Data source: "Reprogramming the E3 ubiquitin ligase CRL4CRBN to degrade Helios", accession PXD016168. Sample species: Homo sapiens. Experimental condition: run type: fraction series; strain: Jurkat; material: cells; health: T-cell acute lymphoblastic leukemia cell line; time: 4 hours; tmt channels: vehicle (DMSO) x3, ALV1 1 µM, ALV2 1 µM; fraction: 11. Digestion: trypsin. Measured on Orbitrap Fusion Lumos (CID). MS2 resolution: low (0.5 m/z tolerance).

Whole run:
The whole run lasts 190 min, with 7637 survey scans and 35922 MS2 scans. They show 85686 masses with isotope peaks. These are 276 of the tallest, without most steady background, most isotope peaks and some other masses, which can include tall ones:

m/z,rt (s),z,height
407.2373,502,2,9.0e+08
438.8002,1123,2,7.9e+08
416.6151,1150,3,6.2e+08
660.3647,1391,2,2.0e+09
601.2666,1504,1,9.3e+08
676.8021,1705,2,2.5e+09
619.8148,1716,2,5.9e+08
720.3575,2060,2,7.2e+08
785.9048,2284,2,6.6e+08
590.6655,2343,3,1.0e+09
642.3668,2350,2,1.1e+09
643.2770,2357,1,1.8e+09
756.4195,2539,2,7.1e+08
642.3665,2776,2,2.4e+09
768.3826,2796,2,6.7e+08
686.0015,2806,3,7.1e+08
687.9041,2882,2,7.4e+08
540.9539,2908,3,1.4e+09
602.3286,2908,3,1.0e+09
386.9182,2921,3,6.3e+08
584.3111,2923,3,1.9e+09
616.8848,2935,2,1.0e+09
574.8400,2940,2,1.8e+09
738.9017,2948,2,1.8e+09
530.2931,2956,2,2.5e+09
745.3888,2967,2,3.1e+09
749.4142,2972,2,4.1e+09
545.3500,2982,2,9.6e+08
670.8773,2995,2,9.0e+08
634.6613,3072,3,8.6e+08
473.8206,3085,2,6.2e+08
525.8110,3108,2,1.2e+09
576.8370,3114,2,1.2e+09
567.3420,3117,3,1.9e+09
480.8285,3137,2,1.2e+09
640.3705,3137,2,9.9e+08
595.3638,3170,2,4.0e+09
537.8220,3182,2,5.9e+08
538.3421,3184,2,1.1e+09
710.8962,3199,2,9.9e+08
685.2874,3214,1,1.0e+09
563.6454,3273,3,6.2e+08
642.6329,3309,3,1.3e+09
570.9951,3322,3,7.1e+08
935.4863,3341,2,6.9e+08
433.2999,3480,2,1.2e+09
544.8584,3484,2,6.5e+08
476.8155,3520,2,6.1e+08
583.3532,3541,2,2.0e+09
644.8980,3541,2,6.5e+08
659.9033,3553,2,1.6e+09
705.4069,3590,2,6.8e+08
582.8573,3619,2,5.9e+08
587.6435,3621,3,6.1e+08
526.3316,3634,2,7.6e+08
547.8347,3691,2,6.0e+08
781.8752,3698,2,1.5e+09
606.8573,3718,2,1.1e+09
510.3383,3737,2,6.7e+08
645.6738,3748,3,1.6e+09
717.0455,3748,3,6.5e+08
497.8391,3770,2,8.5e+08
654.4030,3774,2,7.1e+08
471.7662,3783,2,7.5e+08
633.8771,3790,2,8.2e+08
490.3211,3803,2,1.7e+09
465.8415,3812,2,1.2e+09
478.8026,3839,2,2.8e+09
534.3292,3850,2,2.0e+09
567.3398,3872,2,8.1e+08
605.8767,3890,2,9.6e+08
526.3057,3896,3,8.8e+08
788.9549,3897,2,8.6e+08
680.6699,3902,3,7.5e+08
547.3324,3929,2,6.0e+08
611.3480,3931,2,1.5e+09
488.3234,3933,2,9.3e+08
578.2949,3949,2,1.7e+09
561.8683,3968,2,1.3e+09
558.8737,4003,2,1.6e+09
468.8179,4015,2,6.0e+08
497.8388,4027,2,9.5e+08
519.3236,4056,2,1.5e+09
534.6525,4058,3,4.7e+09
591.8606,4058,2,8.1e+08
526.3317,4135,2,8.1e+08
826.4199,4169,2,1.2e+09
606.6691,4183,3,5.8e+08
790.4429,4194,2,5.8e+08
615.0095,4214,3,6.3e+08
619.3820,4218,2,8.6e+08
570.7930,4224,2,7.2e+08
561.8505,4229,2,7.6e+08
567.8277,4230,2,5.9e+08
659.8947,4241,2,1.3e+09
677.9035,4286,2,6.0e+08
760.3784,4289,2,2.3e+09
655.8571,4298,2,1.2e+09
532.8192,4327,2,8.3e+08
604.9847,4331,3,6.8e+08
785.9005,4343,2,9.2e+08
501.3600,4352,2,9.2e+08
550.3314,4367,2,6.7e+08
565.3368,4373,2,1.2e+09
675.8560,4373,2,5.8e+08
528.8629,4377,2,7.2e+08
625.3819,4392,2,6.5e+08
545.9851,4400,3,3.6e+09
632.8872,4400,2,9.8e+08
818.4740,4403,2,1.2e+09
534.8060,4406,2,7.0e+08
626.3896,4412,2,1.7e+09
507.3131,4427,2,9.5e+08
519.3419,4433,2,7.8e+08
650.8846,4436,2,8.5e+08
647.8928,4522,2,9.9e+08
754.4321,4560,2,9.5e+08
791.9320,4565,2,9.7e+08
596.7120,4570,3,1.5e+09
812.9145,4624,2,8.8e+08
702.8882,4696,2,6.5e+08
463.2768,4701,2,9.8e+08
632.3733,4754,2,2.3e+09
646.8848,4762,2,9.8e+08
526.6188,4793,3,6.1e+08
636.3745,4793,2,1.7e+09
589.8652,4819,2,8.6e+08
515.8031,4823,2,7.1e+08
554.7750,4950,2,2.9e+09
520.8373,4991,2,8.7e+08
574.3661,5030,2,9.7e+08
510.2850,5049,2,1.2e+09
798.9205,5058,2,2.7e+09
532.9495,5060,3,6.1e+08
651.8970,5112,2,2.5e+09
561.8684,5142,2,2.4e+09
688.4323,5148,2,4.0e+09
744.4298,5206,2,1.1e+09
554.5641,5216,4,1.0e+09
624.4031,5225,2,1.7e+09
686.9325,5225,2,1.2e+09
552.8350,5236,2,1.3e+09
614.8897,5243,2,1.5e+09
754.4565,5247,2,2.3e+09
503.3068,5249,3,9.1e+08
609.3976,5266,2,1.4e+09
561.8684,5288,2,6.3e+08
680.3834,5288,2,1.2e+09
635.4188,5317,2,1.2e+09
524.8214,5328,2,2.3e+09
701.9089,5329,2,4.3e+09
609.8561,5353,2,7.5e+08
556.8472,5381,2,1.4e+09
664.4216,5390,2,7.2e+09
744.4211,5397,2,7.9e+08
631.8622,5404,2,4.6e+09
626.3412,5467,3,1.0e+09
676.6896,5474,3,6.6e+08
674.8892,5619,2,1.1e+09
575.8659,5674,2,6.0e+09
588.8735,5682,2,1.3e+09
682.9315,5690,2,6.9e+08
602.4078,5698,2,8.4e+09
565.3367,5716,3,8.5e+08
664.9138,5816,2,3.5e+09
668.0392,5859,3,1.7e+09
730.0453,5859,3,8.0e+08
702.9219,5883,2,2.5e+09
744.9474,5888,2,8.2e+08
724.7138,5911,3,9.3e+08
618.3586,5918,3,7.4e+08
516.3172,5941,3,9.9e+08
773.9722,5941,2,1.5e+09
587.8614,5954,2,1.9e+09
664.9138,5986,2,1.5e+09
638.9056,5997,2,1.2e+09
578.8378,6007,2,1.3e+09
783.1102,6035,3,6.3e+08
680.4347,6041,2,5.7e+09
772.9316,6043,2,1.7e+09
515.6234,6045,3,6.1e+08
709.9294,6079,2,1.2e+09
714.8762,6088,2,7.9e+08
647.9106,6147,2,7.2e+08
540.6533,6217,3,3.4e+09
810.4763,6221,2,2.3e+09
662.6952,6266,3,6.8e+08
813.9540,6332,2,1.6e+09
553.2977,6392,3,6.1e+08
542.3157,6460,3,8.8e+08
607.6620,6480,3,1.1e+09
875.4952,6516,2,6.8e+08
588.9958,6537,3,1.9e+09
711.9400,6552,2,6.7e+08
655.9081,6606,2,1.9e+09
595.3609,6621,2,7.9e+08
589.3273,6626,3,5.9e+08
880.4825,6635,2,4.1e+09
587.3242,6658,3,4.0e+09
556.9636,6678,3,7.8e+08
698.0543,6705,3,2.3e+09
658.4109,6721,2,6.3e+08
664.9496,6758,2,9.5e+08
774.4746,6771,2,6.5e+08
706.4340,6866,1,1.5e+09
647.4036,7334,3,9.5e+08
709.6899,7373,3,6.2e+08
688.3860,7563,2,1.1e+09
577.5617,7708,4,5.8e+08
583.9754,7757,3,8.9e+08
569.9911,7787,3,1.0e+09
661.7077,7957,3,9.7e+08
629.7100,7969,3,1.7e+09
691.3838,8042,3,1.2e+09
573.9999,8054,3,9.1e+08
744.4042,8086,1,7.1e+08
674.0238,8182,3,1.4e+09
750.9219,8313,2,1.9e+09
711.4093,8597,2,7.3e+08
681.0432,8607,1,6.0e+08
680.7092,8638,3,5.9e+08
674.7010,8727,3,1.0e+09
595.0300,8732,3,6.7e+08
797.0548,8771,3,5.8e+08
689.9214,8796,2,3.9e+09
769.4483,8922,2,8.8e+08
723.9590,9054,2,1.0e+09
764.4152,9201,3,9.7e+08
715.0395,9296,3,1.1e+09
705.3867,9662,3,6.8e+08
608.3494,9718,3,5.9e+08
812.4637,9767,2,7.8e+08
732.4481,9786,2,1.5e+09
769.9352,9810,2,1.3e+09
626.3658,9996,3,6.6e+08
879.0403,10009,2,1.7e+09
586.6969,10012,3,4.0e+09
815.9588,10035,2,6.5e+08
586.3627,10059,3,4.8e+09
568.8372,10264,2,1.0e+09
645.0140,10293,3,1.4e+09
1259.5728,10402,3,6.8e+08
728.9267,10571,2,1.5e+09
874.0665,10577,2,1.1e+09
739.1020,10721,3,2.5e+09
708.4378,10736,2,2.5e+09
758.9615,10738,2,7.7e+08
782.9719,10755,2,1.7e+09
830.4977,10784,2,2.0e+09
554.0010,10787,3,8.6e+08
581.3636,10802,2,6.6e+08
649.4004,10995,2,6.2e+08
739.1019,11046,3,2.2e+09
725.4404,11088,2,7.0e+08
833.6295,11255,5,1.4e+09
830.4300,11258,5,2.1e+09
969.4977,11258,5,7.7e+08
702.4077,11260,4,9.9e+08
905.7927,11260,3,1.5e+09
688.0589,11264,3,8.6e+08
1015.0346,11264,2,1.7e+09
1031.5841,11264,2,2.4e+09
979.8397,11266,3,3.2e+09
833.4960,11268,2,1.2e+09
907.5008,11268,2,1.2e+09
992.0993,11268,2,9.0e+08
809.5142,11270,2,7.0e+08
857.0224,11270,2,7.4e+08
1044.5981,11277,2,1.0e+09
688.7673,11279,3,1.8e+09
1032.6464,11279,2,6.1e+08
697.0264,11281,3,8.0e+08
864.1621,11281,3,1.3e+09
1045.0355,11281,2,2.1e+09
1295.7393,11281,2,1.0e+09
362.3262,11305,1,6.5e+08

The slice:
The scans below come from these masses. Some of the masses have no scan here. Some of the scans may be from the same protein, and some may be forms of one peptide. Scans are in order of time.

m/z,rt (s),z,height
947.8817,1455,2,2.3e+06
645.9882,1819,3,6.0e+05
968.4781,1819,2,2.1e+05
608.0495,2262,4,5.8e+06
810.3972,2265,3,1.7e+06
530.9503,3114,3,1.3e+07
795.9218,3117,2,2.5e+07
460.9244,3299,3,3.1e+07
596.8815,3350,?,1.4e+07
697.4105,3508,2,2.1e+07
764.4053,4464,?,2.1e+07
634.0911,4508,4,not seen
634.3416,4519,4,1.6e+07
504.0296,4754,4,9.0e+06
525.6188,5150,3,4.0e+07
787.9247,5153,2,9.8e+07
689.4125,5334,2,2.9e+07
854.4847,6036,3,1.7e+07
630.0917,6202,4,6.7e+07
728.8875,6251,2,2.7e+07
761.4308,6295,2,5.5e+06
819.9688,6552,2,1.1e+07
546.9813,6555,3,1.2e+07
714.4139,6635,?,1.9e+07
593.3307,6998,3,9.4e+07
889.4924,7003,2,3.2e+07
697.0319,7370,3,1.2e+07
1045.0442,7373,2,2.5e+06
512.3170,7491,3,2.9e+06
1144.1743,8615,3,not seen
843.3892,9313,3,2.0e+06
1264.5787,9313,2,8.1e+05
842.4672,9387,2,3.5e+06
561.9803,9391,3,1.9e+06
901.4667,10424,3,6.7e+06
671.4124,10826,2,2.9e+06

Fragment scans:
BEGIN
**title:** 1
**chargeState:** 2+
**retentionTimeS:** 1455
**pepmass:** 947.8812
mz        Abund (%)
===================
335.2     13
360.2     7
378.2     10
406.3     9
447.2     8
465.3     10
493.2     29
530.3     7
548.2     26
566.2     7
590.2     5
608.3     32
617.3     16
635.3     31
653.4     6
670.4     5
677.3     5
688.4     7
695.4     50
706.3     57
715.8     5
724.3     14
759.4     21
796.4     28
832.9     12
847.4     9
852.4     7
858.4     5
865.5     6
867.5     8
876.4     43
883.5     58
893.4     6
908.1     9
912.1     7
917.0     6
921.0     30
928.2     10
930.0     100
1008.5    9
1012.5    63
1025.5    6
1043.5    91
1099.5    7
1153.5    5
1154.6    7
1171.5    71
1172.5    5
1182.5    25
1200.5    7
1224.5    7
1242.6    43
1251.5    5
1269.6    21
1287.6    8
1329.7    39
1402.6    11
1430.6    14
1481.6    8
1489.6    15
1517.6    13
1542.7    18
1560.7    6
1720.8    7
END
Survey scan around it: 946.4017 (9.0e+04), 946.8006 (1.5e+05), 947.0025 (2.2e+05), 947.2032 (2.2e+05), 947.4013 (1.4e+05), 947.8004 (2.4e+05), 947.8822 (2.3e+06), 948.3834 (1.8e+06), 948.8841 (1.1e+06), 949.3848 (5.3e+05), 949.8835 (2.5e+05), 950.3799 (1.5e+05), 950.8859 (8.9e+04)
What each peak is: 335.2 (y2), 360.2 (b3-H2O), 378.2 (b3), 406.3 (y3), 447.2 (b4-H2O), 465.3 (b4), 493.2 (y4), 548.2 (b5-H2O), 566.2 (b5), 590.2 (y5-H2O), 608.3 (y5), 635.3 (b6-H2O), 653.4 (b6), 677.3 (y6-H2O), 695.4 (y6), 706.3 (b7-H2O), 715.8 (y13++), 724.3 (b7), 759.4 (y14++), 796.4 (y7), 832.9 (y15++), 852.4 (b8), 865.5 (y8-H2O), 867.5 (y16-H2O++), 876.4 (y16++), 883.5 (y8), 1012.5 (b9), 1025.5 (y9-H2O), 1043.5 (y9), 1099.5 (b10), 1153.5 (y10-H2O), 1154.6 (y10-NH3), 1171.5 (y10), 1182.5 (b11-H2O), 1200.5 (b11), 1224.5 (y11-H2O), 1242.6 (y11), 1269.6 (b12-H2O), 1287.6 (b12), 1329.7 (y12), 1402.6 (b13), 1430.6 (y13), 1489.6 (b14), 1517.6 (y14), 1542.7 (b15-H2O), 1560.7 (b15), 1720.8 (b16)
Leading candidate: [+42.0106]-TSFSTSAQC[+57.0215]STSDSAC[+57.0215]R [very high, 99%]
Protein: Protein Mdm4 (MDM4, O15151)

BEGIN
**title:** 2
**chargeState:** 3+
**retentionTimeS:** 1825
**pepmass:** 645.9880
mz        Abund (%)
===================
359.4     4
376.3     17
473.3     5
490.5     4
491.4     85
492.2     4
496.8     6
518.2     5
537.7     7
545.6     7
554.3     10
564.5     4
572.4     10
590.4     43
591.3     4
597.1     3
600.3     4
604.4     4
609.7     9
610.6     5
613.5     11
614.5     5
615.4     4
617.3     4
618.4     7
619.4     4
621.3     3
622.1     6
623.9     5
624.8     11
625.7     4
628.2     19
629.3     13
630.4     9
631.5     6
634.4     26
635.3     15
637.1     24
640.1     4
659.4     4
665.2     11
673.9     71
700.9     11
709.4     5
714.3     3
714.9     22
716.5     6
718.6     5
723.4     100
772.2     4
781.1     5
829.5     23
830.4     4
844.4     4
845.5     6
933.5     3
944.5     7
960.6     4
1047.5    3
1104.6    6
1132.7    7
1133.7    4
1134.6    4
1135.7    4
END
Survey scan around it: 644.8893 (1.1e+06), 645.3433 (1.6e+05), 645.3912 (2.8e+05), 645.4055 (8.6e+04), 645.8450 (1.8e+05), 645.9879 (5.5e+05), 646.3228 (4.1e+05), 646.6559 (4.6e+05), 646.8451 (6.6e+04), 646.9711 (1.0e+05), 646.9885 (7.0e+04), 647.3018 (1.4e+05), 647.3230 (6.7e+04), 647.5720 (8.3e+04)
What each peak is: 376.3 (y1), 491.4 (y2), 492.2 (y2 M+1), 496.8 (y6++), 554.3 (y7++), 572.4 (y3-H2O), 590.4 (y3), 591.3 (y3 M+1), 609.7 (b9++), 659.4 (b4), 673.9 (b10++), 716.5 (b5), 718.6 (y4), 723.4 (b11++), 829.5 (b6), 830.4 (b6 M+1), 944.5 (b7), 1104.6 (b8)
Leading candidate: [+229.1629]-GEENGIDC[+57.0215]NQVDK[+229.1629] [very high, 99%]
Protein: Ubiquitin-associated protein 2 (UBAP2, Q5T6F2)

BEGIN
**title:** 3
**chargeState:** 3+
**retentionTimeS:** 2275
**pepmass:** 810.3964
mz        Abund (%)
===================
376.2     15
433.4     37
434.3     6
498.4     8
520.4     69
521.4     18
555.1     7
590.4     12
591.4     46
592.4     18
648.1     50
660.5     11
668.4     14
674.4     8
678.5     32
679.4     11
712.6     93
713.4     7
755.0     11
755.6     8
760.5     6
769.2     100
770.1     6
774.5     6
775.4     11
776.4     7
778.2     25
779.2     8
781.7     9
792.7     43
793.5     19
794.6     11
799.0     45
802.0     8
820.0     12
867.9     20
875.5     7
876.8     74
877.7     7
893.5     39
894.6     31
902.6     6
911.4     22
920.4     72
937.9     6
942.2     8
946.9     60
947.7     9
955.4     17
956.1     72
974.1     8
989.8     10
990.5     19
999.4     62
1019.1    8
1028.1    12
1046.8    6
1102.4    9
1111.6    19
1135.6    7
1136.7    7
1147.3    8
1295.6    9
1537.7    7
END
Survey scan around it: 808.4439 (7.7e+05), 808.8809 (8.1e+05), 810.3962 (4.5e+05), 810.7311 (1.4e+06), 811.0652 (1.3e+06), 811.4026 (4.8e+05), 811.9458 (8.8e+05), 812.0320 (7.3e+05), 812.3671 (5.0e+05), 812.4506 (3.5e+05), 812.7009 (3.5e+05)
What each peak is: 376.2 (y1 or b6++), 433.4 (y2), 434.3 (y2 M+1), 498.4 (b8++), 520.4 (y3), 521.4 (y3 M+1), 555.1 (b9++), 590.4 (b10++), 591.4 (y4), 592.4 (y4 M+1), 648.1 (b11++), 660.5 (y5-H2O or b18-H2O+++), 678.5 (y5), 679.4 (y5 M+1), 712.6 (b12++), 769.2 (b13++), 774.5 (y6-H2O), 775.4 (y6-NH3), 776.4 (y6-NH3 M+1), 792.7 (y6), 793.5 (y6 M+1), 875.5 (y7-H2O), 876.8 (b15++), 893.5 (y7), 920.4 (b16++), 955.4 (b17++), 999.4 (b18++), 1046.8 (y17++), 1135.6 (y9)
Leading candidate: HAEQERDELADEITNSASGK[+229.1629] [very high, 99%]
Protein: Myosin-10 (MYH10, P35580)

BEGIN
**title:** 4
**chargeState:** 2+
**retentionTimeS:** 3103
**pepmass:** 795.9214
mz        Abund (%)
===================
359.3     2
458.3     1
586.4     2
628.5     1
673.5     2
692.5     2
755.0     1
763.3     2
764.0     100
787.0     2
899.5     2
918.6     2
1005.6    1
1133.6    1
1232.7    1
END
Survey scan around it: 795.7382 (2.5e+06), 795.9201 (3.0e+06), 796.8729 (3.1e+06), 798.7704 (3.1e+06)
What each peak is: 359.3 (b1), 458.3 (b2), 586.4 (b3), 673.5 (b4), 787.0 (parent-H2O++), 899.5 (b6)
Leading candidate: [+229.1629]-EVQSPEGM[+15.9949]ISLR [high, 90%]
Protein: Nucleolar protein 6 (NOL6, Q9H6R4)

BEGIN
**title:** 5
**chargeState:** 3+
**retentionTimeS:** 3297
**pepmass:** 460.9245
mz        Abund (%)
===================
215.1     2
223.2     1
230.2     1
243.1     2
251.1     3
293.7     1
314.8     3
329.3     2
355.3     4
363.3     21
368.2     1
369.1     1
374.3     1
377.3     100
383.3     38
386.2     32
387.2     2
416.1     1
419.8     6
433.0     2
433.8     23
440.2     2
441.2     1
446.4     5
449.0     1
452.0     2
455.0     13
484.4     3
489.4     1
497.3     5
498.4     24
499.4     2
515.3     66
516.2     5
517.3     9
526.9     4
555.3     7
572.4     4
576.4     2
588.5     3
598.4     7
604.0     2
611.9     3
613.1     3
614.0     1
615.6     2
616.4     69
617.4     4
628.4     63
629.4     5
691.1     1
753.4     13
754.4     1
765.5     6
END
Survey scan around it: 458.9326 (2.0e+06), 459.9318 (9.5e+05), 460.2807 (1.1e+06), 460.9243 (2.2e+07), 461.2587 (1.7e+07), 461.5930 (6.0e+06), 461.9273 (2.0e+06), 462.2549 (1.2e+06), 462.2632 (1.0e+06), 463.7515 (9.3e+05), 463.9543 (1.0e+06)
What each peak is: 314.8 (y6++), 329.3 (y3), 377.3 (b4++), 383.3 (y7++), 386.2 (y4), 387.2 (y4 M+1), 433.8 (b5++), 455.0 (parent-H2O+++), 497.3 (y5-H2O), 498.4 (b6++), 515.3 (y5), 516.2 (y5 M+1), 517.3 (b2), 526.9 (b7++), 555.3 (b8++), 588.5 (a3), 598.4 (b3-H2O), 616.4 (b3), 617.4 (b3 M+1), 628.4 (y6), 629.4 (y6 M+1), 753.4 (b4), 754.4 (b4 M+1), 765.5 (y7)
Leading candidate: [+229.1629]-WTVHLEGGPR [very high, 99%]
Protein: Kelch domain-containing protein 3 (KLHDC3, Q9BQ90)

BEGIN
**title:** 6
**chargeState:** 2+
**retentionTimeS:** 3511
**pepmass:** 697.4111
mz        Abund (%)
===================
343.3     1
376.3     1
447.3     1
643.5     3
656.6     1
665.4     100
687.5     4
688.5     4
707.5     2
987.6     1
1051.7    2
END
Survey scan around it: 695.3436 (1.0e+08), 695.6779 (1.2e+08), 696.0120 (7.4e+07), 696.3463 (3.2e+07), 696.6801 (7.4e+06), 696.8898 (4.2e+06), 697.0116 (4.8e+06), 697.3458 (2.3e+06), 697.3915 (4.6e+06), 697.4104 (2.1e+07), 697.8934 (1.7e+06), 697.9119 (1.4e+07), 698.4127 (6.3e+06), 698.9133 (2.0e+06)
What each peak is: 343.3 (b1), 376.3 (y1), 447.3 (y2), 687.5 (b4), 707.5 (y4), 1051.7 (y7)
Leading candidate: [+229.1629]-ITQDLM[+15.9949]AK[+229.1629] [high, 90%]
Protein: Splicing factor, suppressor of white-apricot homolog (SFSWAP, Q12872)

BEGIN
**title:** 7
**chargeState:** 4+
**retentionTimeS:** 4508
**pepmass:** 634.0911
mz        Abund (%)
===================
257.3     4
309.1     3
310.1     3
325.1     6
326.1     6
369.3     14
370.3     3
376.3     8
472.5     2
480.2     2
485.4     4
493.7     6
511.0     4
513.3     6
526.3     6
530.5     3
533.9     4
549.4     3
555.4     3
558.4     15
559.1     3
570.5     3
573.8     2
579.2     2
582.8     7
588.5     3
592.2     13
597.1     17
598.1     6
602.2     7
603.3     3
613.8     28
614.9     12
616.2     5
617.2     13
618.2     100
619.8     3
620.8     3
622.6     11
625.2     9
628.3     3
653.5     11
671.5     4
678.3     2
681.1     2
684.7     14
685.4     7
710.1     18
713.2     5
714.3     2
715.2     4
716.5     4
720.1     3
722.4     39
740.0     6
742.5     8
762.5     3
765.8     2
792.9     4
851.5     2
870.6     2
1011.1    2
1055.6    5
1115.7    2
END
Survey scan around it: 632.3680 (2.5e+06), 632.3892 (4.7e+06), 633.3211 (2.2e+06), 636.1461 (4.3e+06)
What each peak is: 376.3 (y1), 485.4 (b3), 513.3 (y2), 558.4 (y7++), 597.1 (b9++), 628.3 (y3), 653.5 (b10++), 671.5 (y9++), 685.4 (y4), 710.1 (b11++), 740.0 (y10++), 742.5 (b5), 851.5 (b13++), 870.6 (b6), 1011.1 (b16++), 1055.6 (b8), 1115.7 (y7)
Leading candidate: [+229.1629]-ALAQEQGQHLIPWM[+15.9949]GDHK[+229.1629] [very high, 99%]
Protein: Splicing factor, suppressor of white-apricot homolog (SFSWAP, Q12872)

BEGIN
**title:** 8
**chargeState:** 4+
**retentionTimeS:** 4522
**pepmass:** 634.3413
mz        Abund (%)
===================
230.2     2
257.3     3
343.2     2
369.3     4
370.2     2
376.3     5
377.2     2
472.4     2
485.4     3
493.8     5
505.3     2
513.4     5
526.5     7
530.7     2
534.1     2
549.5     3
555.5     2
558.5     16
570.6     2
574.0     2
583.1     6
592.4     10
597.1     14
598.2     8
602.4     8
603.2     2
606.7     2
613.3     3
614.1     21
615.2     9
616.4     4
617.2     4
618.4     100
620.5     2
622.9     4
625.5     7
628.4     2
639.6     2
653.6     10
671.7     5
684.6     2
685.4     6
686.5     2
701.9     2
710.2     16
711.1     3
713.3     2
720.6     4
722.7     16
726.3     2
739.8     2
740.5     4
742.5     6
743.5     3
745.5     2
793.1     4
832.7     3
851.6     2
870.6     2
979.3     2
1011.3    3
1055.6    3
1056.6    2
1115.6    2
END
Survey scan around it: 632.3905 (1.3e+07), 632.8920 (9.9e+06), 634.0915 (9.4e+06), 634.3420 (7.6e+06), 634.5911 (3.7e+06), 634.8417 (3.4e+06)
What each peak is: 257.3 (y2++), 376.3 (y1), 377.2 (y1 M+1), 485.4 (b3), 513.4 (y2), 558.5 (y7++), 592.4 (y13-H2O+++ or y13-NH3+++), 597.1 (b9++), 613.3 (b4), 653.6 (b10++), 671.7 (y9++), 685.4 (y4), 686.5 (y4 M+1), 710.2 (b11++), 742.5 (b5), 743.5 (b5 M+1), 851.6 (b13++), 1011.3 (b16++), 1055.6 (b8), 1056.6 (b8 M+1)
Leading candidate: [+229.1629]-ALAQEQGQHLIPWM[+15.9949]GDHK[+229.1629] as its M+1 isotope [very high, 98%]
Protein: Splicing factor, suppressor of white-apricot homolog (SFSWAP, Q12872)

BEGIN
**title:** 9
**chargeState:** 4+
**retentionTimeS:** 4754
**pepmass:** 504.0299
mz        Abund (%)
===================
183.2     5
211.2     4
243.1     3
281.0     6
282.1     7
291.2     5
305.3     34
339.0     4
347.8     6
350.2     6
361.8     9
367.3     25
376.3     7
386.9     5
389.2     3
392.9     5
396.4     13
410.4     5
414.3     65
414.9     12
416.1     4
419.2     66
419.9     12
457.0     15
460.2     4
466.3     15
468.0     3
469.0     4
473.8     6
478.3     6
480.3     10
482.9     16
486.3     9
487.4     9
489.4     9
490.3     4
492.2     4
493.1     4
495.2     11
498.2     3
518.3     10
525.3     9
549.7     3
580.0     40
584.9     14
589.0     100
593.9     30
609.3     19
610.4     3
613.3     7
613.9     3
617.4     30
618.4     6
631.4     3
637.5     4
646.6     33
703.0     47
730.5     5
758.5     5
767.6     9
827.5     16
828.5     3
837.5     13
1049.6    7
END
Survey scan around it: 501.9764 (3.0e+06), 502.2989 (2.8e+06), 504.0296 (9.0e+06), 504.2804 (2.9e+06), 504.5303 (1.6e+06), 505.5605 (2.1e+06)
What each peak is: 305.3 (b3++), 361.8 (b4++), 367.3 (b1), 389.2 (y3), 396.4 (b8+++), 414.3 (y7++), 419.2 (b5++), 466.3 (b10+++), 468.0 (b6++), 473.8 (y8-H2O++), 480.3 (b2), 482.9 (y8++), 518.3 (y4), 525.3 (b7++), 580.0 (y10-H2O++), 584.9 (b8-H2O++), 589.0 (y10++), 593.9 (b8++), 609.3 (b3), 610.4 (b3 M+1), 617.4 (y5), 618.4 (y5 M+1), 646.6 (y11++), 703.0 (y12++), 730.5 (y6), 767.6 (y13++), 827.5 (y7), 828.5 (y7 M+1), 837.5 (b5), 1049.6 (b7)
Leading candidate: [+229.1629]-HLEIN[+0.9840]PDHPIVETLR [very high, 99%]
Protein: Heat shock protein HSP 90-beta (HSP90AB1, P08238)

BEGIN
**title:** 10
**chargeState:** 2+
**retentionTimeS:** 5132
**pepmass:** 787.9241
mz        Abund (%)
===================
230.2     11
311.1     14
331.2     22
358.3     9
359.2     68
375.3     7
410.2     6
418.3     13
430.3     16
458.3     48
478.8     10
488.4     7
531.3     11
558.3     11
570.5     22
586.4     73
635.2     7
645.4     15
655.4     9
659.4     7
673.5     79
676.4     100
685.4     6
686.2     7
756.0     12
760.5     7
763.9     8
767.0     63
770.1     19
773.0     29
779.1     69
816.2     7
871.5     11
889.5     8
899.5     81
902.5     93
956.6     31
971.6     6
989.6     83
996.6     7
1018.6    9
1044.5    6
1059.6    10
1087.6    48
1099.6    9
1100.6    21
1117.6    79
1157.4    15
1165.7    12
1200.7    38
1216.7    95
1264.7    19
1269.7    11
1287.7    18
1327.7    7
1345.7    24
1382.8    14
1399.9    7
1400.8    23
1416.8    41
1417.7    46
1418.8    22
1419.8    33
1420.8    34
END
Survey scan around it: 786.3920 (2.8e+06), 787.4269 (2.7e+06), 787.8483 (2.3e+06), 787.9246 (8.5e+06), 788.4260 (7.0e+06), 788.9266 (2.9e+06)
Compared with scan 4, this peptide measures about 15.99 Da lighter. Recurring here: scan 4's b1, b2, b3, b4 and b6.
What each peak is: 331.2 (a1), 358.3 (y3-NH3), 359.2 (b1), 375.3 (y3), 430.3 (a2), 458.3 (b2), 488.4 (y4), 558.3 (a3), 586.4 (b3), 645.4 (a4), 655.4 (b4-H2O), 659.4 (y6-NH3), 673.5 (b4), 676.4 (y6), 779.1 (parent-H2O++), 871.5 (a6), 899.5 (b6), 902.5 (y8), 956.6 (b7), 971.6 (y9-H2O), 989.6 (y9), 1059.6 (a8), 1087.6 (b8), 1099.6 (y10-H2O), 1100.6 (y10-NH3), 1117.6 (y10), 1200.7 (b9), 1216.7 (y11), 1269.7 (b10-H2O), 1287.7 (b10), 1382.8 (b11-H2O), 1400.8 (b11)
Leading candidate: [+229.1629]-EVQSPEGMISLR [very high, 99%]
Protein: Nucleolar protein 6 (NOL6, Q9H6R4)

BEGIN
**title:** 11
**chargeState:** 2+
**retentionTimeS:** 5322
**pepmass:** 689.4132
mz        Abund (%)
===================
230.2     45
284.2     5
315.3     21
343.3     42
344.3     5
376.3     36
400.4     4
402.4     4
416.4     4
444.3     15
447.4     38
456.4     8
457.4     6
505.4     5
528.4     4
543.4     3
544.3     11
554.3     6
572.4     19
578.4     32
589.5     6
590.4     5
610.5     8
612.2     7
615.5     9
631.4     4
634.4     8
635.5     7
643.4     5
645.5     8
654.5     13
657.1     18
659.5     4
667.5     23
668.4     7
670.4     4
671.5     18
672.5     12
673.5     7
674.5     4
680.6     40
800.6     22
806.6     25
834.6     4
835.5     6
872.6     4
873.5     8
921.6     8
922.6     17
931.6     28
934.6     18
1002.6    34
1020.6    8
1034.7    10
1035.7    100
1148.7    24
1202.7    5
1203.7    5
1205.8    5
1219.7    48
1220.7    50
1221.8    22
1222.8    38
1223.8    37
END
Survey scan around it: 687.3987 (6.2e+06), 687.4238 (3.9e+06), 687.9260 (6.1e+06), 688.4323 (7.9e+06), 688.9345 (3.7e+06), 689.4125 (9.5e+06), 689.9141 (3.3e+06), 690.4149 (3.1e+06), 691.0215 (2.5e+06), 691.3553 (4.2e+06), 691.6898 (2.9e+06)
Compared with scan 6, this peptide measures about 16.00 Da lighter. The peaks in common include scan 6's b1, y1 and y2. Moved by the same mass: that scan's y7 to 1035.7.
What each peak is: 315.3 (a1), 343.3 (b1), 376.3 (y1), 416.4 (a2), 444.3 (b2), 447.4 (y2), 544.3 (a3), 554.3 (b3-H2O), 572.4 (b3), 578.4 (y3), 659.5 (a4), 670.4 (b4-NH3), 680.6 (parent-H2O++), 800.6 (b5), 806.6 (y5), 931.6 (b6), 934.6 (y6), 1002.6 (b7), 1035.7 (y7)
Leading candidate: [+229.1629]-ITQDLMAK[+229.1629] [very high, 99%]
Protein: Splicing factor, suppressor of white-apricot homolog (SFSWAP, Q12872)

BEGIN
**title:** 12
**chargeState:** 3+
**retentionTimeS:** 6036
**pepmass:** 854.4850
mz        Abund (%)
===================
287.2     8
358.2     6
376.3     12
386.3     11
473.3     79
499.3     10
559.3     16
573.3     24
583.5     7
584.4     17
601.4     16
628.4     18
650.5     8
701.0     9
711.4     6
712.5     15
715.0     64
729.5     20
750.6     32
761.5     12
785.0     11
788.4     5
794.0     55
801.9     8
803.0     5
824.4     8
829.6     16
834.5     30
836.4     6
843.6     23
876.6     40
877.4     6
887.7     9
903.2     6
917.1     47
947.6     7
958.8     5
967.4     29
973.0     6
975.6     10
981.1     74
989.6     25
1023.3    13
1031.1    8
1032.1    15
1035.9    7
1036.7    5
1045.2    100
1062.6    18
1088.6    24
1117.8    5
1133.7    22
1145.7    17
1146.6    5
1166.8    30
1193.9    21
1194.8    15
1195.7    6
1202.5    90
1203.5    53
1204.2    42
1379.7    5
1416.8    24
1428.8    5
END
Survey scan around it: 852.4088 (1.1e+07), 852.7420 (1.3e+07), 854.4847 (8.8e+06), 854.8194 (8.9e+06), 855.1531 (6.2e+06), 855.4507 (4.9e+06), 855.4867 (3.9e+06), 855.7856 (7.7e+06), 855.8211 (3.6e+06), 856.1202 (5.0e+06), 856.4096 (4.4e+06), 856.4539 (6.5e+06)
What each peak is: 287.2 (b1), 376.3 (y1), 386.3 (b2), 473.3 (y2), 499.3 (b3), 573.3 (b6++), 583.5 (y3-H2O), 584.4 (y3-NH3), 601.4 (y3), 628.4 (b4), 650.5 (b8++), 711.4 (y4-H2O), 712.5 (y4-NH3), 715.0 (b9++), 729.5 (y4), 750.6 (b10++), 785.0 (b11-H2O++), 788.4 (b5), 794.0 (b11++), 834.5 (b12-H2O++), 843.6 (b12++), 876.6 (y5), 877.4 (y5 M+1), 887.7 (y12++), 917.1 (b13++), 958.8 (y13-H2O++), 967.4 (y13++), 975.6 (y6), 981.1 (b14++), 1023.3 (y14-H2O++), 1032.1 (y14++), 1045.2 (b15++), 1062.6 (y7), 1088.6 (y15++), 1117.8 (a6), 1133.7 (y8), 1145.7 (b6), 1146.6 (b6 M+1), 1416.8 (y11), 1428.8 (b9)
Leading candidate: [+229.1629]-GVLEC[+57.0215]K[+229.1629]PGEASVFQQPK[+229.1629] [very high, 99%]
Protein: Exocyst complex component 2 (EXOC2, Q96KP1)

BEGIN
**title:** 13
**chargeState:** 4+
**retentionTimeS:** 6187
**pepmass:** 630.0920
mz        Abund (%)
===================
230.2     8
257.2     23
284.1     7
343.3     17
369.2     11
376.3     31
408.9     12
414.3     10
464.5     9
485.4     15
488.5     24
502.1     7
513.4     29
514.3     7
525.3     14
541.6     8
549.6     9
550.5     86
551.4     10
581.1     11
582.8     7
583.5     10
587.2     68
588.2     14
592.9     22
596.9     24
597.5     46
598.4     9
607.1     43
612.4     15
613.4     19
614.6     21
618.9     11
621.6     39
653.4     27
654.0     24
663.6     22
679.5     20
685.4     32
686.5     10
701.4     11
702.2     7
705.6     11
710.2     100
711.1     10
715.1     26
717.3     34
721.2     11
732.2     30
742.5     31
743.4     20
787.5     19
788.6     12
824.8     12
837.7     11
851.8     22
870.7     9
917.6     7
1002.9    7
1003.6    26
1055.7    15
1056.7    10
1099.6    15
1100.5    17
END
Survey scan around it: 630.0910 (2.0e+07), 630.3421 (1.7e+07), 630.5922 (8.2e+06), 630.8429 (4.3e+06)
Compared with scan 7, the neutral mass is about 16.00 Da lighter. Shared peaks include scan 7's b8, b9++, b10++, b11++, b13++, y1, y2 and y4. Shifted by that mass, divided by the ion's charge: scan 7's y7 to 1099.6, y9++ to 663.6, y10++ to 732.2.
What each peak is: 257.2 (y2++), 343.3 (y4++), 376.3 (y1), 408.9 (y5++), 414.3 (b2), 485.4 (b3), 488.5 (y10+++), 502.1 (y6++), 513.4 (y2), 514.3 (y2 M+1), 592.9 (y13+++), 596.9 (b9++), 607.1 (y8++), 613.4 (b4), 653.4 (b10++), 663.6 (y9++), 685.4 (y4), 686.5 (y4 M+1), 710.2 (b11++), 732.2 (y10++), 742.5 (b5), 824.8 (y12++), 851.8 (b13++), 870.7 (b6), 1055.7 (b8), 1056.7 (b8 M+1), 1099.6 (y7)
Leading candidate: [+229.1629]-ALAQEQGQHLIPWMGDHK[+229.1629] [very high, 99%]
Protein: Splicing factor, suppressor of white-apricot homolog (SFSWAP, Q12872)

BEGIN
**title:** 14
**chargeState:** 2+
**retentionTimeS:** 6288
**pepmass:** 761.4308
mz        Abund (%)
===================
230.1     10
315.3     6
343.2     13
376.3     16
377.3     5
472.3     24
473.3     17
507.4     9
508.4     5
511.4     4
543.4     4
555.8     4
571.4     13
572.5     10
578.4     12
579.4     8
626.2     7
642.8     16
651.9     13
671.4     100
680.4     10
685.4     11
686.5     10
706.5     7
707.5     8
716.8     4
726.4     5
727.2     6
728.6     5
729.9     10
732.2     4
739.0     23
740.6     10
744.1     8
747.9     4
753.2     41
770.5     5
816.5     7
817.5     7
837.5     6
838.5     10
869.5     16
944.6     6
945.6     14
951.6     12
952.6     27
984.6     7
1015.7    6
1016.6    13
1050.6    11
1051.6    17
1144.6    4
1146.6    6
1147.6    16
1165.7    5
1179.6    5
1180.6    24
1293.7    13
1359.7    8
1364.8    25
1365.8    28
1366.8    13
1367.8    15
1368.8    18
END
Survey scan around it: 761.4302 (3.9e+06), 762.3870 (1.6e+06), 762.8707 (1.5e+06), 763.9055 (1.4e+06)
What each peak is: 315.3 (a1), 343.2 (b1), 376.3 (y1), 377.3 (y1 M+1), 472.3 (b2), 507.4 (y2), 543.4 (a3), 571.4 (b3), 578.4 (y3), 685.4 (b4), 706.5 (y4), 753.2 (parent-NH3++), 816.5 (b5), 837.5 (y5), 944.6 (b6), 951.6 (y6), 1015.7 (b7), 1050.6 (y7), 1146.6 (b8), 1179.6 (y8)
Leading candidate: [+229.1629]-LEVNMQAMK[+229.1629] [very high, 99%]
Protein: Myosin-10 (MYH10, P35580)

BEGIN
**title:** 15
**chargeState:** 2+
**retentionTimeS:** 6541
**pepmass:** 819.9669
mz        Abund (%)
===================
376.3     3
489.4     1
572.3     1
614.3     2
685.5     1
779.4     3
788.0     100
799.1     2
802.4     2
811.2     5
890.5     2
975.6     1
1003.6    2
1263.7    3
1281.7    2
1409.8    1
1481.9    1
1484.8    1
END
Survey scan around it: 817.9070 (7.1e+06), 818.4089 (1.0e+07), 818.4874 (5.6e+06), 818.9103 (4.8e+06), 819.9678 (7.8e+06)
What each peak is: 376.3 (y1), 489.4 (y2), 614.3 (b4), 811.2 (parent-H2O++), 890.5 (b6), 1003.6 (b7), 1263.7 (b9), 1281.7 (y9)
Leading candidate: [+229.1629]-QGAQFEIM[+15.9949]LK[+229.1629] [high, 90%]
Protein: Splicing factor, suppressor of white-apricot homolog (SFSWAP, Q12872)

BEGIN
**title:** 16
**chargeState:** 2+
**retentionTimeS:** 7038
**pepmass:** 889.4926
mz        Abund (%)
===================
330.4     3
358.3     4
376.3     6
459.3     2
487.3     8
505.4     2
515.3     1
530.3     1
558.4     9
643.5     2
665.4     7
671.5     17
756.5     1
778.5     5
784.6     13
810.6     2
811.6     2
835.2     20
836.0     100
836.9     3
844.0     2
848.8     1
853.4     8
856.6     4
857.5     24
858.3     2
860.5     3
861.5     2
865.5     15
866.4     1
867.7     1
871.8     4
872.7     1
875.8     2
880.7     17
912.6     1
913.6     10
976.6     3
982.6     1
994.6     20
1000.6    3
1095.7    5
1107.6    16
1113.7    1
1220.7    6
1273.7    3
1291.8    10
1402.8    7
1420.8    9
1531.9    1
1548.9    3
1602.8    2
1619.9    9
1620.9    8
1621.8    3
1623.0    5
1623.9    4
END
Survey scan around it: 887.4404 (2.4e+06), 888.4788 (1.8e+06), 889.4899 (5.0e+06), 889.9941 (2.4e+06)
What each peak is: 330.4 (a1), 358.3 (b1), 376.3 (y1), 459.3 (a2), 487.3 (b2), 505.4 (y2), 530.3 (a3), 558.4 (b3), 643.5 (a4), 665.4 (y3), 671.5 (b4), 778.5 (y4), 784.6 (b5), 865.5 (y5), 866.4 (y5 M+1), 880.7 (parent-H2O++), 913.6 (b6), 976.6 (y6-H2O), 982.6 (b7-H2O), 994.6 (y6), 1000.6 (b7), 1095.7 (b8-H2O), 1107.6 (y7), 1113.7 (b8), 1220.7 (y8), 1291.8 (y9), 1420.8 (y10)
Leading candidate: [+229.1629]-QEALIESLC[+57.0215]EK[+229.1629] [very high, 99%]
Protein: Eukaryotic translation initiation factor 3 subunit M (EIF3M, Q7L2H7)

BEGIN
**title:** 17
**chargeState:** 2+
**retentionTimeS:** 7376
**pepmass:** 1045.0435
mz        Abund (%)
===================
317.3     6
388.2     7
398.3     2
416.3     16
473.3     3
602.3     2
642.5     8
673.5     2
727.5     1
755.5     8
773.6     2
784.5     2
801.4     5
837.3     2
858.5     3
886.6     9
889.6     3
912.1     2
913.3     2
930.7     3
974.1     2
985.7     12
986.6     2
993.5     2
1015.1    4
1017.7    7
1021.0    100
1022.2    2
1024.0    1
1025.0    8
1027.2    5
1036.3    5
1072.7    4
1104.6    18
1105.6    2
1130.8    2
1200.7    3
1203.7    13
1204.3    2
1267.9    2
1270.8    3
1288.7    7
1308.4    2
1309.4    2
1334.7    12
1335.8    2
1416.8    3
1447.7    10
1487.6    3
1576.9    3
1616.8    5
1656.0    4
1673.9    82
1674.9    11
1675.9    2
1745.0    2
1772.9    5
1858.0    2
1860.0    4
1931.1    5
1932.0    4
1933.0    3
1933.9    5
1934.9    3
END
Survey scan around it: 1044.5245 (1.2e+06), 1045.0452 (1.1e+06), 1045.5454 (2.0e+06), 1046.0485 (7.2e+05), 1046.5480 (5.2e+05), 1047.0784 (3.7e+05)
What each peak is: 317.3 (b1), 388.2 (a2), 398.3 (b2-H2O), 416.3 (b2), 473.3 (y4), 642.5 (b4), 673.5 (y6), 755.5 (b5), 784.5 (y7-NH3), 801.4 (y7), 858.5 (a6), 886.6 (b6), 985.7 (b7), 986.6 (b7 M+1), 1036.3 (parent-H2O++), 1072.7 (b8), 1104.6 (y10), 1105.6 (y10 M+1), 1203.7 (y11), 1270.8 (b10-H2O), 1288.7 (b10), 1334.7 (y12), 1335.8 (y12 M+1), 1416.8 (b11), 1447.7 (y13), 1576.9 (y14), 1616.8 (b13), 1656.0 (y15-H2O), 1673.9 (y15), 1674.9 (y15 M+1), 1745.0 (b14), 1772.9 (y16), 1858.0 (b15)
Leading candidate: [+229.1629]-SVPELMVSSEQAEQLGR [very high, 99%]
Protein: RNA polymerase II subunit A C-terminal domain phosphatase (CTDP1, Q9Y5B0)

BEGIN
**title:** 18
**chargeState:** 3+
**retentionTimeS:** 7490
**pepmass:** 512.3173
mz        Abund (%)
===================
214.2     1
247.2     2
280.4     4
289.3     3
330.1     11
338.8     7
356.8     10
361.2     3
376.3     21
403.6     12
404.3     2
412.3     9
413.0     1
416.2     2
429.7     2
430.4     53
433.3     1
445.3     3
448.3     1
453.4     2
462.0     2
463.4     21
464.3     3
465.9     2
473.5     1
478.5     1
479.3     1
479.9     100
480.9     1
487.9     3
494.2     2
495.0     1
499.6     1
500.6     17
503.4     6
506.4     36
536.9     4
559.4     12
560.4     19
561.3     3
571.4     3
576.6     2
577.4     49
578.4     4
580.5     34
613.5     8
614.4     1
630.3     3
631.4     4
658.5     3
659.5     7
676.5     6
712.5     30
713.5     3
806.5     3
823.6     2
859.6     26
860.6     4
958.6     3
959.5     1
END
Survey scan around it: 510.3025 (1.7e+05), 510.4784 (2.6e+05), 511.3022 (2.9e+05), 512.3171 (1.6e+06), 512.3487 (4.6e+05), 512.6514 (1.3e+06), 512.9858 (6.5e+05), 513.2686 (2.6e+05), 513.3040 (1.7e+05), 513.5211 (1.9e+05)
What each peak is: 289.3 (y3++), 338.8 (y4++), 356.8 (b5++), 376.3 (y1), 403.6 (y5-H2O++), 412.3 (y5++), 430.4 (b6++), 445.3 (y2-H2O), 463.4 (y2), 464.3 (y2 M+1), 479.9 (b7++), 506.4 (parent-H2O+++), 536.9 (b8++), 559.4 (y3-H2O), 560.4 (y3-NH3), 561.3 (y3-NH3 M+1), 571.4 (b9-H2O++), 577.4 (y3), 578.4 (y3 M+1), 580.5 (b9++), 613.5 (b4), 614.4 (b4 M+1), 658.5 (y4-H2O), 659.5 (y4-NH3), 676.5 (y4), 712.5 (b5), 713.5 (b5 M+1), 806.5 (y5-NH3), 823.6 (y5), 859.6 (b6), 860.6 (b6 M+1), 958.6 (b7), 959.5 (b7 M+1)
Leading candidate: [+229.1629]-NVGLVFVNSK[+229.1629] [very high, 99%]
Protein: Mineralization regulator ANKH (ANKH, Q9HCJ1)

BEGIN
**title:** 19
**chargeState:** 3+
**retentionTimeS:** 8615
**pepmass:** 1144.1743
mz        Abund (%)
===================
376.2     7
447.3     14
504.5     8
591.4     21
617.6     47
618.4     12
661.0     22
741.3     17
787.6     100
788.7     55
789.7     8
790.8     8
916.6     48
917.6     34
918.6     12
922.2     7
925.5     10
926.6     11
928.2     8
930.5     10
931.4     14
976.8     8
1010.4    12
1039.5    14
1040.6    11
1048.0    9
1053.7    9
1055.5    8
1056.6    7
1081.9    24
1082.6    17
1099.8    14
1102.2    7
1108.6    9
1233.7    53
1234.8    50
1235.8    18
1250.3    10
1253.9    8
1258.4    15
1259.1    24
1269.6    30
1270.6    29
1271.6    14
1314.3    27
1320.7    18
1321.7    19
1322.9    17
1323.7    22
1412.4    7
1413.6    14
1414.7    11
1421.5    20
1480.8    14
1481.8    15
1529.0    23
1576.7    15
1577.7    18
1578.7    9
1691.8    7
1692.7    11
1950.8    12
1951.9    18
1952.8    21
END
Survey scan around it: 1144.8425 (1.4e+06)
What each peak is: 376.2 (y1), 447.3 (y2), 504.5 (y3), 591.4 (y4), 617.6 (y10++), 661.0 (y11++), 787.6 (y6), 788.7 (y6 M+1), 790.8 (y13++), 916.6 (y7), 917.6 (y7 M+1), 925.5 (b5), 926.6 (b13++), 928.2 (y15++), 1039.5 (b6), 1040.6 (b6 M+1), 1081.9 (y18++), 1099.8 (b16++), 1233.7 (y10), 1234.8 (y10 M+1), 1253.9 (y21++), 1258.4 (b19++), 1269.6 (b8), 1270.6 (b8 M+1), 1320.7 (y11), 1321.7 (y11 M+1), 1413.6 (b10), 1414.7 (b10 M+1), 1480.8 (y12), 1481.8 (y12 M+1), 1576.7 (b11), 1577.7 (b11 M+1), 1691.8 (b12), 1950.8 (b14)
Leading candidate: [+229.1629]-FSDC[+57.0215]WNTEGSYDC[+57.0215]VC[+57.0215]SPGYEPVSGAK[+229.1629] [very high, 99%]
Protein: Adhesion G protein-coupled receptor E2 (ADGRE2, Q9UHX3) (or a close relative)

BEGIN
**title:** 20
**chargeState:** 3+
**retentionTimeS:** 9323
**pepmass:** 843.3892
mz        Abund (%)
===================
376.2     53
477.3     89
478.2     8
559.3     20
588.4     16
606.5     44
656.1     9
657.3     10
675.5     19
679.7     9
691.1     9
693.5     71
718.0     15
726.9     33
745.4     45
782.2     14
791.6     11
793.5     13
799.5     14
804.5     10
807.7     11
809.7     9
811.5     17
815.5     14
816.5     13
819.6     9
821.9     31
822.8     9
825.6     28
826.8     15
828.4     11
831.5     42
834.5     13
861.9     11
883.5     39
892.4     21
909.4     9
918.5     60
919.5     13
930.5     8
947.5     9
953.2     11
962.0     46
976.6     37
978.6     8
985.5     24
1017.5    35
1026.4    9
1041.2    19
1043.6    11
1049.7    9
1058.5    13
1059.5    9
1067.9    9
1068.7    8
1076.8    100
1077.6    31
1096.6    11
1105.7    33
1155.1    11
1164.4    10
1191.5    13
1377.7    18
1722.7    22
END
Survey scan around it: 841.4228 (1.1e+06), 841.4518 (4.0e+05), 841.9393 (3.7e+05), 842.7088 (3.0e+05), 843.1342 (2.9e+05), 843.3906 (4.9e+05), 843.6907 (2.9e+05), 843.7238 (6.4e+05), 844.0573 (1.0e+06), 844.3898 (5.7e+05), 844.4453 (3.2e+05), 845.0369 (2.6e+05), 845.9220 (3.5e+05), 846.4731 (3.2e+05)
What each peak is: 376.2 (y1), 477.3 (y2), 478.2 (y2 M+1), 559.3 (b5), 588.4 (y3-H2O), 606.5 (y3), 675.5 (y4-H2O), 693.5 (y4), 718.0 (y10-H2O++), 726.9 (y10++), 745.4 (b6), 791.6 (y11++), 804.5 (b13++), 828.4 (b7-H2O), 861.9 (b14++), 883.5 (y13-H2O++), 892.4 (y13++), 909.4 (b15-H2O++), 918.5 (b15++), 947.5 (b8), 953.2 (b16-H2O++), 962.0 (b16++), 976.6 (y14-H2O++), 985.5 (y14++), 1017.5 (b17-H2O++), 1026.4 (b17++), 1041.2 (y15-H2O++), 1076.8 (b18++), 1105.7 (y16-H2O++), 1155.1 (y17-H2O++), 1164.4 (y17++), 1191.5 (b10), 1377.7 (b11), 1722.7 (b14)
Leading candidate: NSVEEWTTEDWTEDLSETK[+229.1629] [very high, 99%]
Protein: Ubiquitin-associated protein 2 (UBAP2, Q5T6F2)

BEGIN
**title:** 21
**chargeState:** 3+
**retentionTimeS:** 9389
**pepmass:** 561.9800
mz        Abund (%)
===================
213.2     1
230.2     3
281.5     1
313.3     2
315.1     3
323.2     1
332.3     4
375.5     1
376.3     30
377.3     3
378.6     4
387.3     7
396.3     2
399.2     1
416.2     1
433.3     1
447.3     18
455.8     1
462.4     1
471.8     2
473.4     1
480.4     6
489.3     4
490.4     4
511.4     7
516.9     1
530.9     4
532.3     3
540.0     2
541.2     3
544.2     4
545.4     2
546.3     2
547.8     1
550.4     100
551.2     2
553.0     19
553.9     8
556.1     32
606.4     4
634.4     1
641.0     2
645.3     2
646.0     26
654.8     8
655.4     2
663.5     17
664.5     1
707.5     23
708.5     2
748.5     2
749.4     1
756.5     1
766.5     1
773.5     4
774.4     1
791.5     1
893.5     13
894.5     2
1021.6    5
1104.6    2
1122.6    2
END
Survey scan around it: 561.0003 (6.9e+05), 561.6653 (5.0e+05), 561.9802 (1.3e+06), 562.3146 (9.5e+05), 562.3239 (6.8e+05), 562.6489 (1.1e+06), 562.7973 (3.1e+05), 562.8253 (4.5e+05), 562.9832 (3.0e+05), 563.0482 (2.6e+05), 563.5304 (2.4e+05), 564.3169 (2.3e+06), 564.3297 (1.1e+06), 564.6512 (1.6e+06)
What each peak is: 332.3 (y3++), 376.3 (y1), 377.3 (y1 M+1), 396.3 (y4++), 447.3 (b6++), 480.4 (y5-H2O++), 511.4 (b7++), 553.0 (b8-H2O++), 556.1 (parent-H2O+++), 646.0 (b9-H2O++), 654.8 (b9++), 663.5 (y3), 664.5 (y3 M+1), 707.5 (b5), 708.5 (b5 M+1), 773.5 (y4-H2O), 774.4 (y4-H2O M+1), 893.5 (b6), 894.5 (b6 M+1), 1021.6 (b7), 1122.6 (b8)
Leading candidate: [+229.1629]-TTGAFWQTWK[+229.1629] [very high, 99%]
Protein: Pre-mRNA-splicing factor SYF1 (XAB2, Q9HCS7)

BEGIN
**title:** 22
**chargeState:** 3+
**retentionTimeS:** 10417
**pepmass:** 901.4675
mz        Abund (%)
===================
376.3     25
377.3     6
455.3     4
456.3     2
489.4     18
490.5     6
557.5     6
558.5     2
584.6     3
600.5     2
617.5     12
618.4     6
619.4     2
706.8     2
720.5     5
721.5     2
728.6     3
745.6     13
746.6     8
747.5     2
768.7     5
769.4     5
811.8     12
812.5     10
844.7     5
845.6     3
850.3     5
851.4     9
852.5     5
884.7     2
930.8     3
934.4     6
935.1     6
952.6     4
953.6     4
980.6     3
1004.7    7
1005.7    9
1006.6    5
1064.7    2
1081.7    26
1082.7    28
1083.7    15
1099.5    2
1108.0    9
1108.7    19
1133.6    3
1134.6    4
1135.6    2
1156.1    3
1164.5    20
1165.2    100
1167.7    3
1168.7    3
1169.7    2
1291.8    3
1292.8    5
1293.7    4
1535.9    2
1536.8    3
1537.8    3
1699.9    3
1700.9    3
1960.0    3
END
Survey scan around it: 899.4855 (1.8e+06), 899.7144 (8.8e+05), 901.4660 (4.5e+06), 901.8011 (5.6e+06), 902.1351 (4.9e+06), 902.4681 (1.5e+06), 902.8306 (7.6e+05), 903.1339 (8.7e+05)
What each peak is: 376.3 (y1), 377.3 (y1 M+1), 489.4 (y2), 490.5 (y2 M+1), 557.5 (b3), 558.5 (b3 M+1), 584.6 (y7++), 600.5 (y3-NH3), 617.5 (y3), 618.4 (y3 M+1), 720.5 (b4), 721.5 (b4 M+1), 728.6 (y4-NH3), 745.6 (y4), 746.6 (y4 M+1), 811.8 (y11++), 844.7 (y5), 845.6 (y5 M+1), 851.4 (b5), 852.5 (b5 M+1), 952.6 (b6), 1004.7 (y6), 1081.7 (b7), 1164.5 (b17++), 1167.7 (y7), 1291.8 (b9), 1535.9 (b11)
Leading candidate: [+229.1629]-EVVYMTEPIDEYC[+57.0215]VQQLK[+229.1629] [very high, 99%]
Protein: Heat shock protein HSP 90-beta (HSP90AB1, P08238) (or a close relative)

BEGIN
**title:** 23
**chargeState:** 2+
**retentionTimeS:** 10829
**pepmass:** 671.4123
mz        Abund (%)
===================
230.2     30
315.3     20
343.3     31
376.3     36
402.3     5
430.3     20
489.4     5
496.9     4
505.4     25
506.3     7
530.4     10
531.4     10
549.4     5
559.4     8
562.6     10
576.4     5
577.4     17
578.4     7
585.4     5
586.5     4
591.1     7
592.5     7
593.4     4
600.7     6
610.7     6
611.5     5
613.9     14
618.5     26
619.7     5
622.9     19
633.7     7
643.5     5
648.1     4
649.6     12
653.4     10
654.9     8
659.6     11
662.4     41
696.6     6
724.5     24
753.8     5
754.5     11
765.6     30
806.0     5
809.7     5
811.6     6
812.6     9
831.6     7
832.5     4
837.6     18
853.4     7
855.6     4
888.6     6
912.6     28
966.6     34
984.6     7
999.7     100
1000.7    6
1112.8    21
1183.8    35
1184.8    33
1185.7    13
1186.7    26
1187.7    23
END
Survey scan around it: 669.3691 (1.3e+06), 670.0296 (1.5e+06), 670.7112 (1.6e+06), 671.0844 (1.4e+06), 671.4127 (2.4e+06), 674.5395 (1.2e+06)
What each peak is: 315.3 (a1), 343.3 (b1), 376.3 (y1), 402.3 (a2), 430.3 (b2), 505.4 (y2), 506.3 (y2 M+1), 549.4 (a3), 559.4 (b3-H2O), 577.4 (b3), 578.4 (b3 M+1), 618.5 (y3), 619.7 (y3 M+1), 662.4 (parent-H2O++), 696.6 (a4), 724.5 (b4), 765.6 (y4), 809.7 (a5), 837.6 (b5), 912.6 (y5), 966.6 (b6), 999.7 (y6), 1000.7 (y6 M+1)
Leading candidate: [+229.1629]-ISFFLEK[+229.1629] [very high, 99%]
Protein: Sororin (CDCA5, Q96FF9)

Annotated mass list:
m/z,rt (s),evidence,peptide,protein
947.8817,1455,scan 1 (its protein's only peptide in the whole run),[+42.0106]-TSFSTSAQC[+57.0215]STSDSAC[+57.0215]R,MDM4 (rests on one peptide)
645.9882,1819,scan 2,[+229.1629]-GEENGIDC[+57.0215]NQVDK[+229.1629],UBAP2
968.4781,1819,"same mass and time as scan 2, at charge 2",[+229.1629]-GEENGIDC[+57.0215]NQVDK[+229.1629],UBAP2
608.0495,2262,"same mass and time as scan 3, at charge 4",HAEQERDELADEITNSASGK[+229.1629],MYH10
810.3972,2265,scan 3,HAEQERDELADEITNSASGK[+229.1629],MYH10
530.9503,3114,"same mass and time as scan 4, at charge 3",[+229.1629]-EVQSPEGM[+15.9949]ISLR,NOL6
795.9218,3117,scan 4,[+229.1629]-EVQSPEGM[+15.9949]ISLR,NOL6
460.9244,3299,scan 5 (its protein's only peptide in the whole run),[+229.1629]-WTVHLEGGPR,KLHDC3 (rests on one peptide)
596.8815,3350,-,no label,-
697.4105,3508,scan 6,[+229.1629]-ITQDLM[+15.9949]AK[+229.1629],SFSWAP
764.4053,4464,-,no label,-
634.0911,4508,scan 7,[+229.1629]-ALAQEQGQHLIPWM[+15.9949]GDHK[+229.1629],SFSWAP
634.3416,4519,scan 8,[+229.1629]-ALAQEQGQHLIPWM[+15.9949]GDHK[+229.1629] as its M+1 isotope,SFSWAP
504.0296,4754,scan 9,[+229.1629]-HLEIN[+0.9840]PDHPIVETLR,HSP90AB1
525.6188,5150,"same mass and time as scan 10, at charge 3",[+229.1629]-EVQSPEGMISLR,NOL6
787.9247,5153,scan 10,[+229.1629]-EVQSPEGMISLR,NOL6
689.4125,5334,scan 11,[+229.1629]-ITQDLMAK[+229.1629],SFSWAP
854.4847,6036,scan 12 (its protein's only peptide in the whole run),[+229.1629]-GVLEC[+57.0215]K[+229.1629]PGEASVFQQPK[+229.1629],EXOC2 (rests on one peptide)
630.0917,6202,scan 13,[+229.1629]-ALAQEQGQHLIPWMGDHK[+229.1629],SFSWAP
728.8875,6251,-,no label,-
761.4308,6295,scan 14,[+229.1629]-LEVNMQAMK[+229.1629],MYH10
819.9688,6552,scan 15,[+229.1629]-QGAQFEIM[+15.9949]LK[+229.1629],SFSWAP
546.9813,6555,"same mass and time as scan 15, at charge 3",[+229.1629]-QGAQFEIM[+15.9949]LK[+229.1629],SFSWAP
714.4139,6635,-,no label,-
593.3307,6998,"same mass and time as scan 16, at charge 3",[+229.1629]-QEALIESLC[+57.0215]EK[+229.1629],EIF3M
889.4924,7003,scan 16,[+229.1629]-QEALIESLC[+57.0215]EK[+229.1629],EIF3M
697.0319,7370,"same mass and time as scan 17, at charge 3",[+229.1629]-SVPELMVSSEQAEQLGR,CTDP1
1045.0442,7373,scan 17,[+229.1629]-SVPELMVSSEQAEQLGR,CTDP1
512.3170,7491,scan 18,[+229.1629]-NVGLVFVNSK[+229.1629],ANKH
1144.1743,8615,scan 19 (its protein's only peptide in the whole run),[+229.1629]-FSDC[+57.0215]WNTEGSYDC[+57.0215]VC[+57.0215]SPGYEPVSGAK[+229.1629],ADGRE2 (or a close relative) (rests on one peptide)
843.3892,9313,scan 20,NSVEEWTTEDWTEDLSETK[+229.1629],UBAP2
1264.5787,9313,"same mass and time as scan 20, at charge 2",NSVEEWTTEDWTEDLSETK[+229.1629],UBAP2
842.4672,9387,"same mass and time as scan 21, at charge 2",[+229.1629]-TTGAFWQTWK[+229.1629],XAB2
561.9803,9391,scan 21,[+229.1629]-TTGAFWQTWK[+229.1629],XAB2
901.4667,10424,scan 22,[+229.1629]-EVVYMTEPIDEYC[+57.0215]VQQLK[+229.1629],HSP90AB1 (or a close relative)
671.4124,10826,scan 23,[+229.1629]-ISFFLEK[+229.1629],CDCA5

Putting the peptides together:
- Scans 2 and 20: 2 peptides of Ubiquitin-associated protein 2 (UBAP2, Q5T6F2). These scans cover residues 150-162 and 253-271 of its 1119 residues.
- Scans 3 and 14: 2 peptides of Myosin-10 (MYH10, P35580). These scans cover residues 1565-1573 and 1705-1724 of its 1976 residues.
- Scans 6, 7, 8, 11, 13 and 15: 3 peptides of Splicing factor, suppressor of white-apricot homolog (SFSWAP, Q12872). These scans cover residues 51-68, 222-231 and 928-935 of its 951 residues.
- Scans 9 and 22: 2 peptides of Heat shock protein HSP 90-beta (HSP90AB1, P08238). These scans cover residues 509-526 and 625-639 of its 724 residues. 1 of the peptides could also come from a close relative.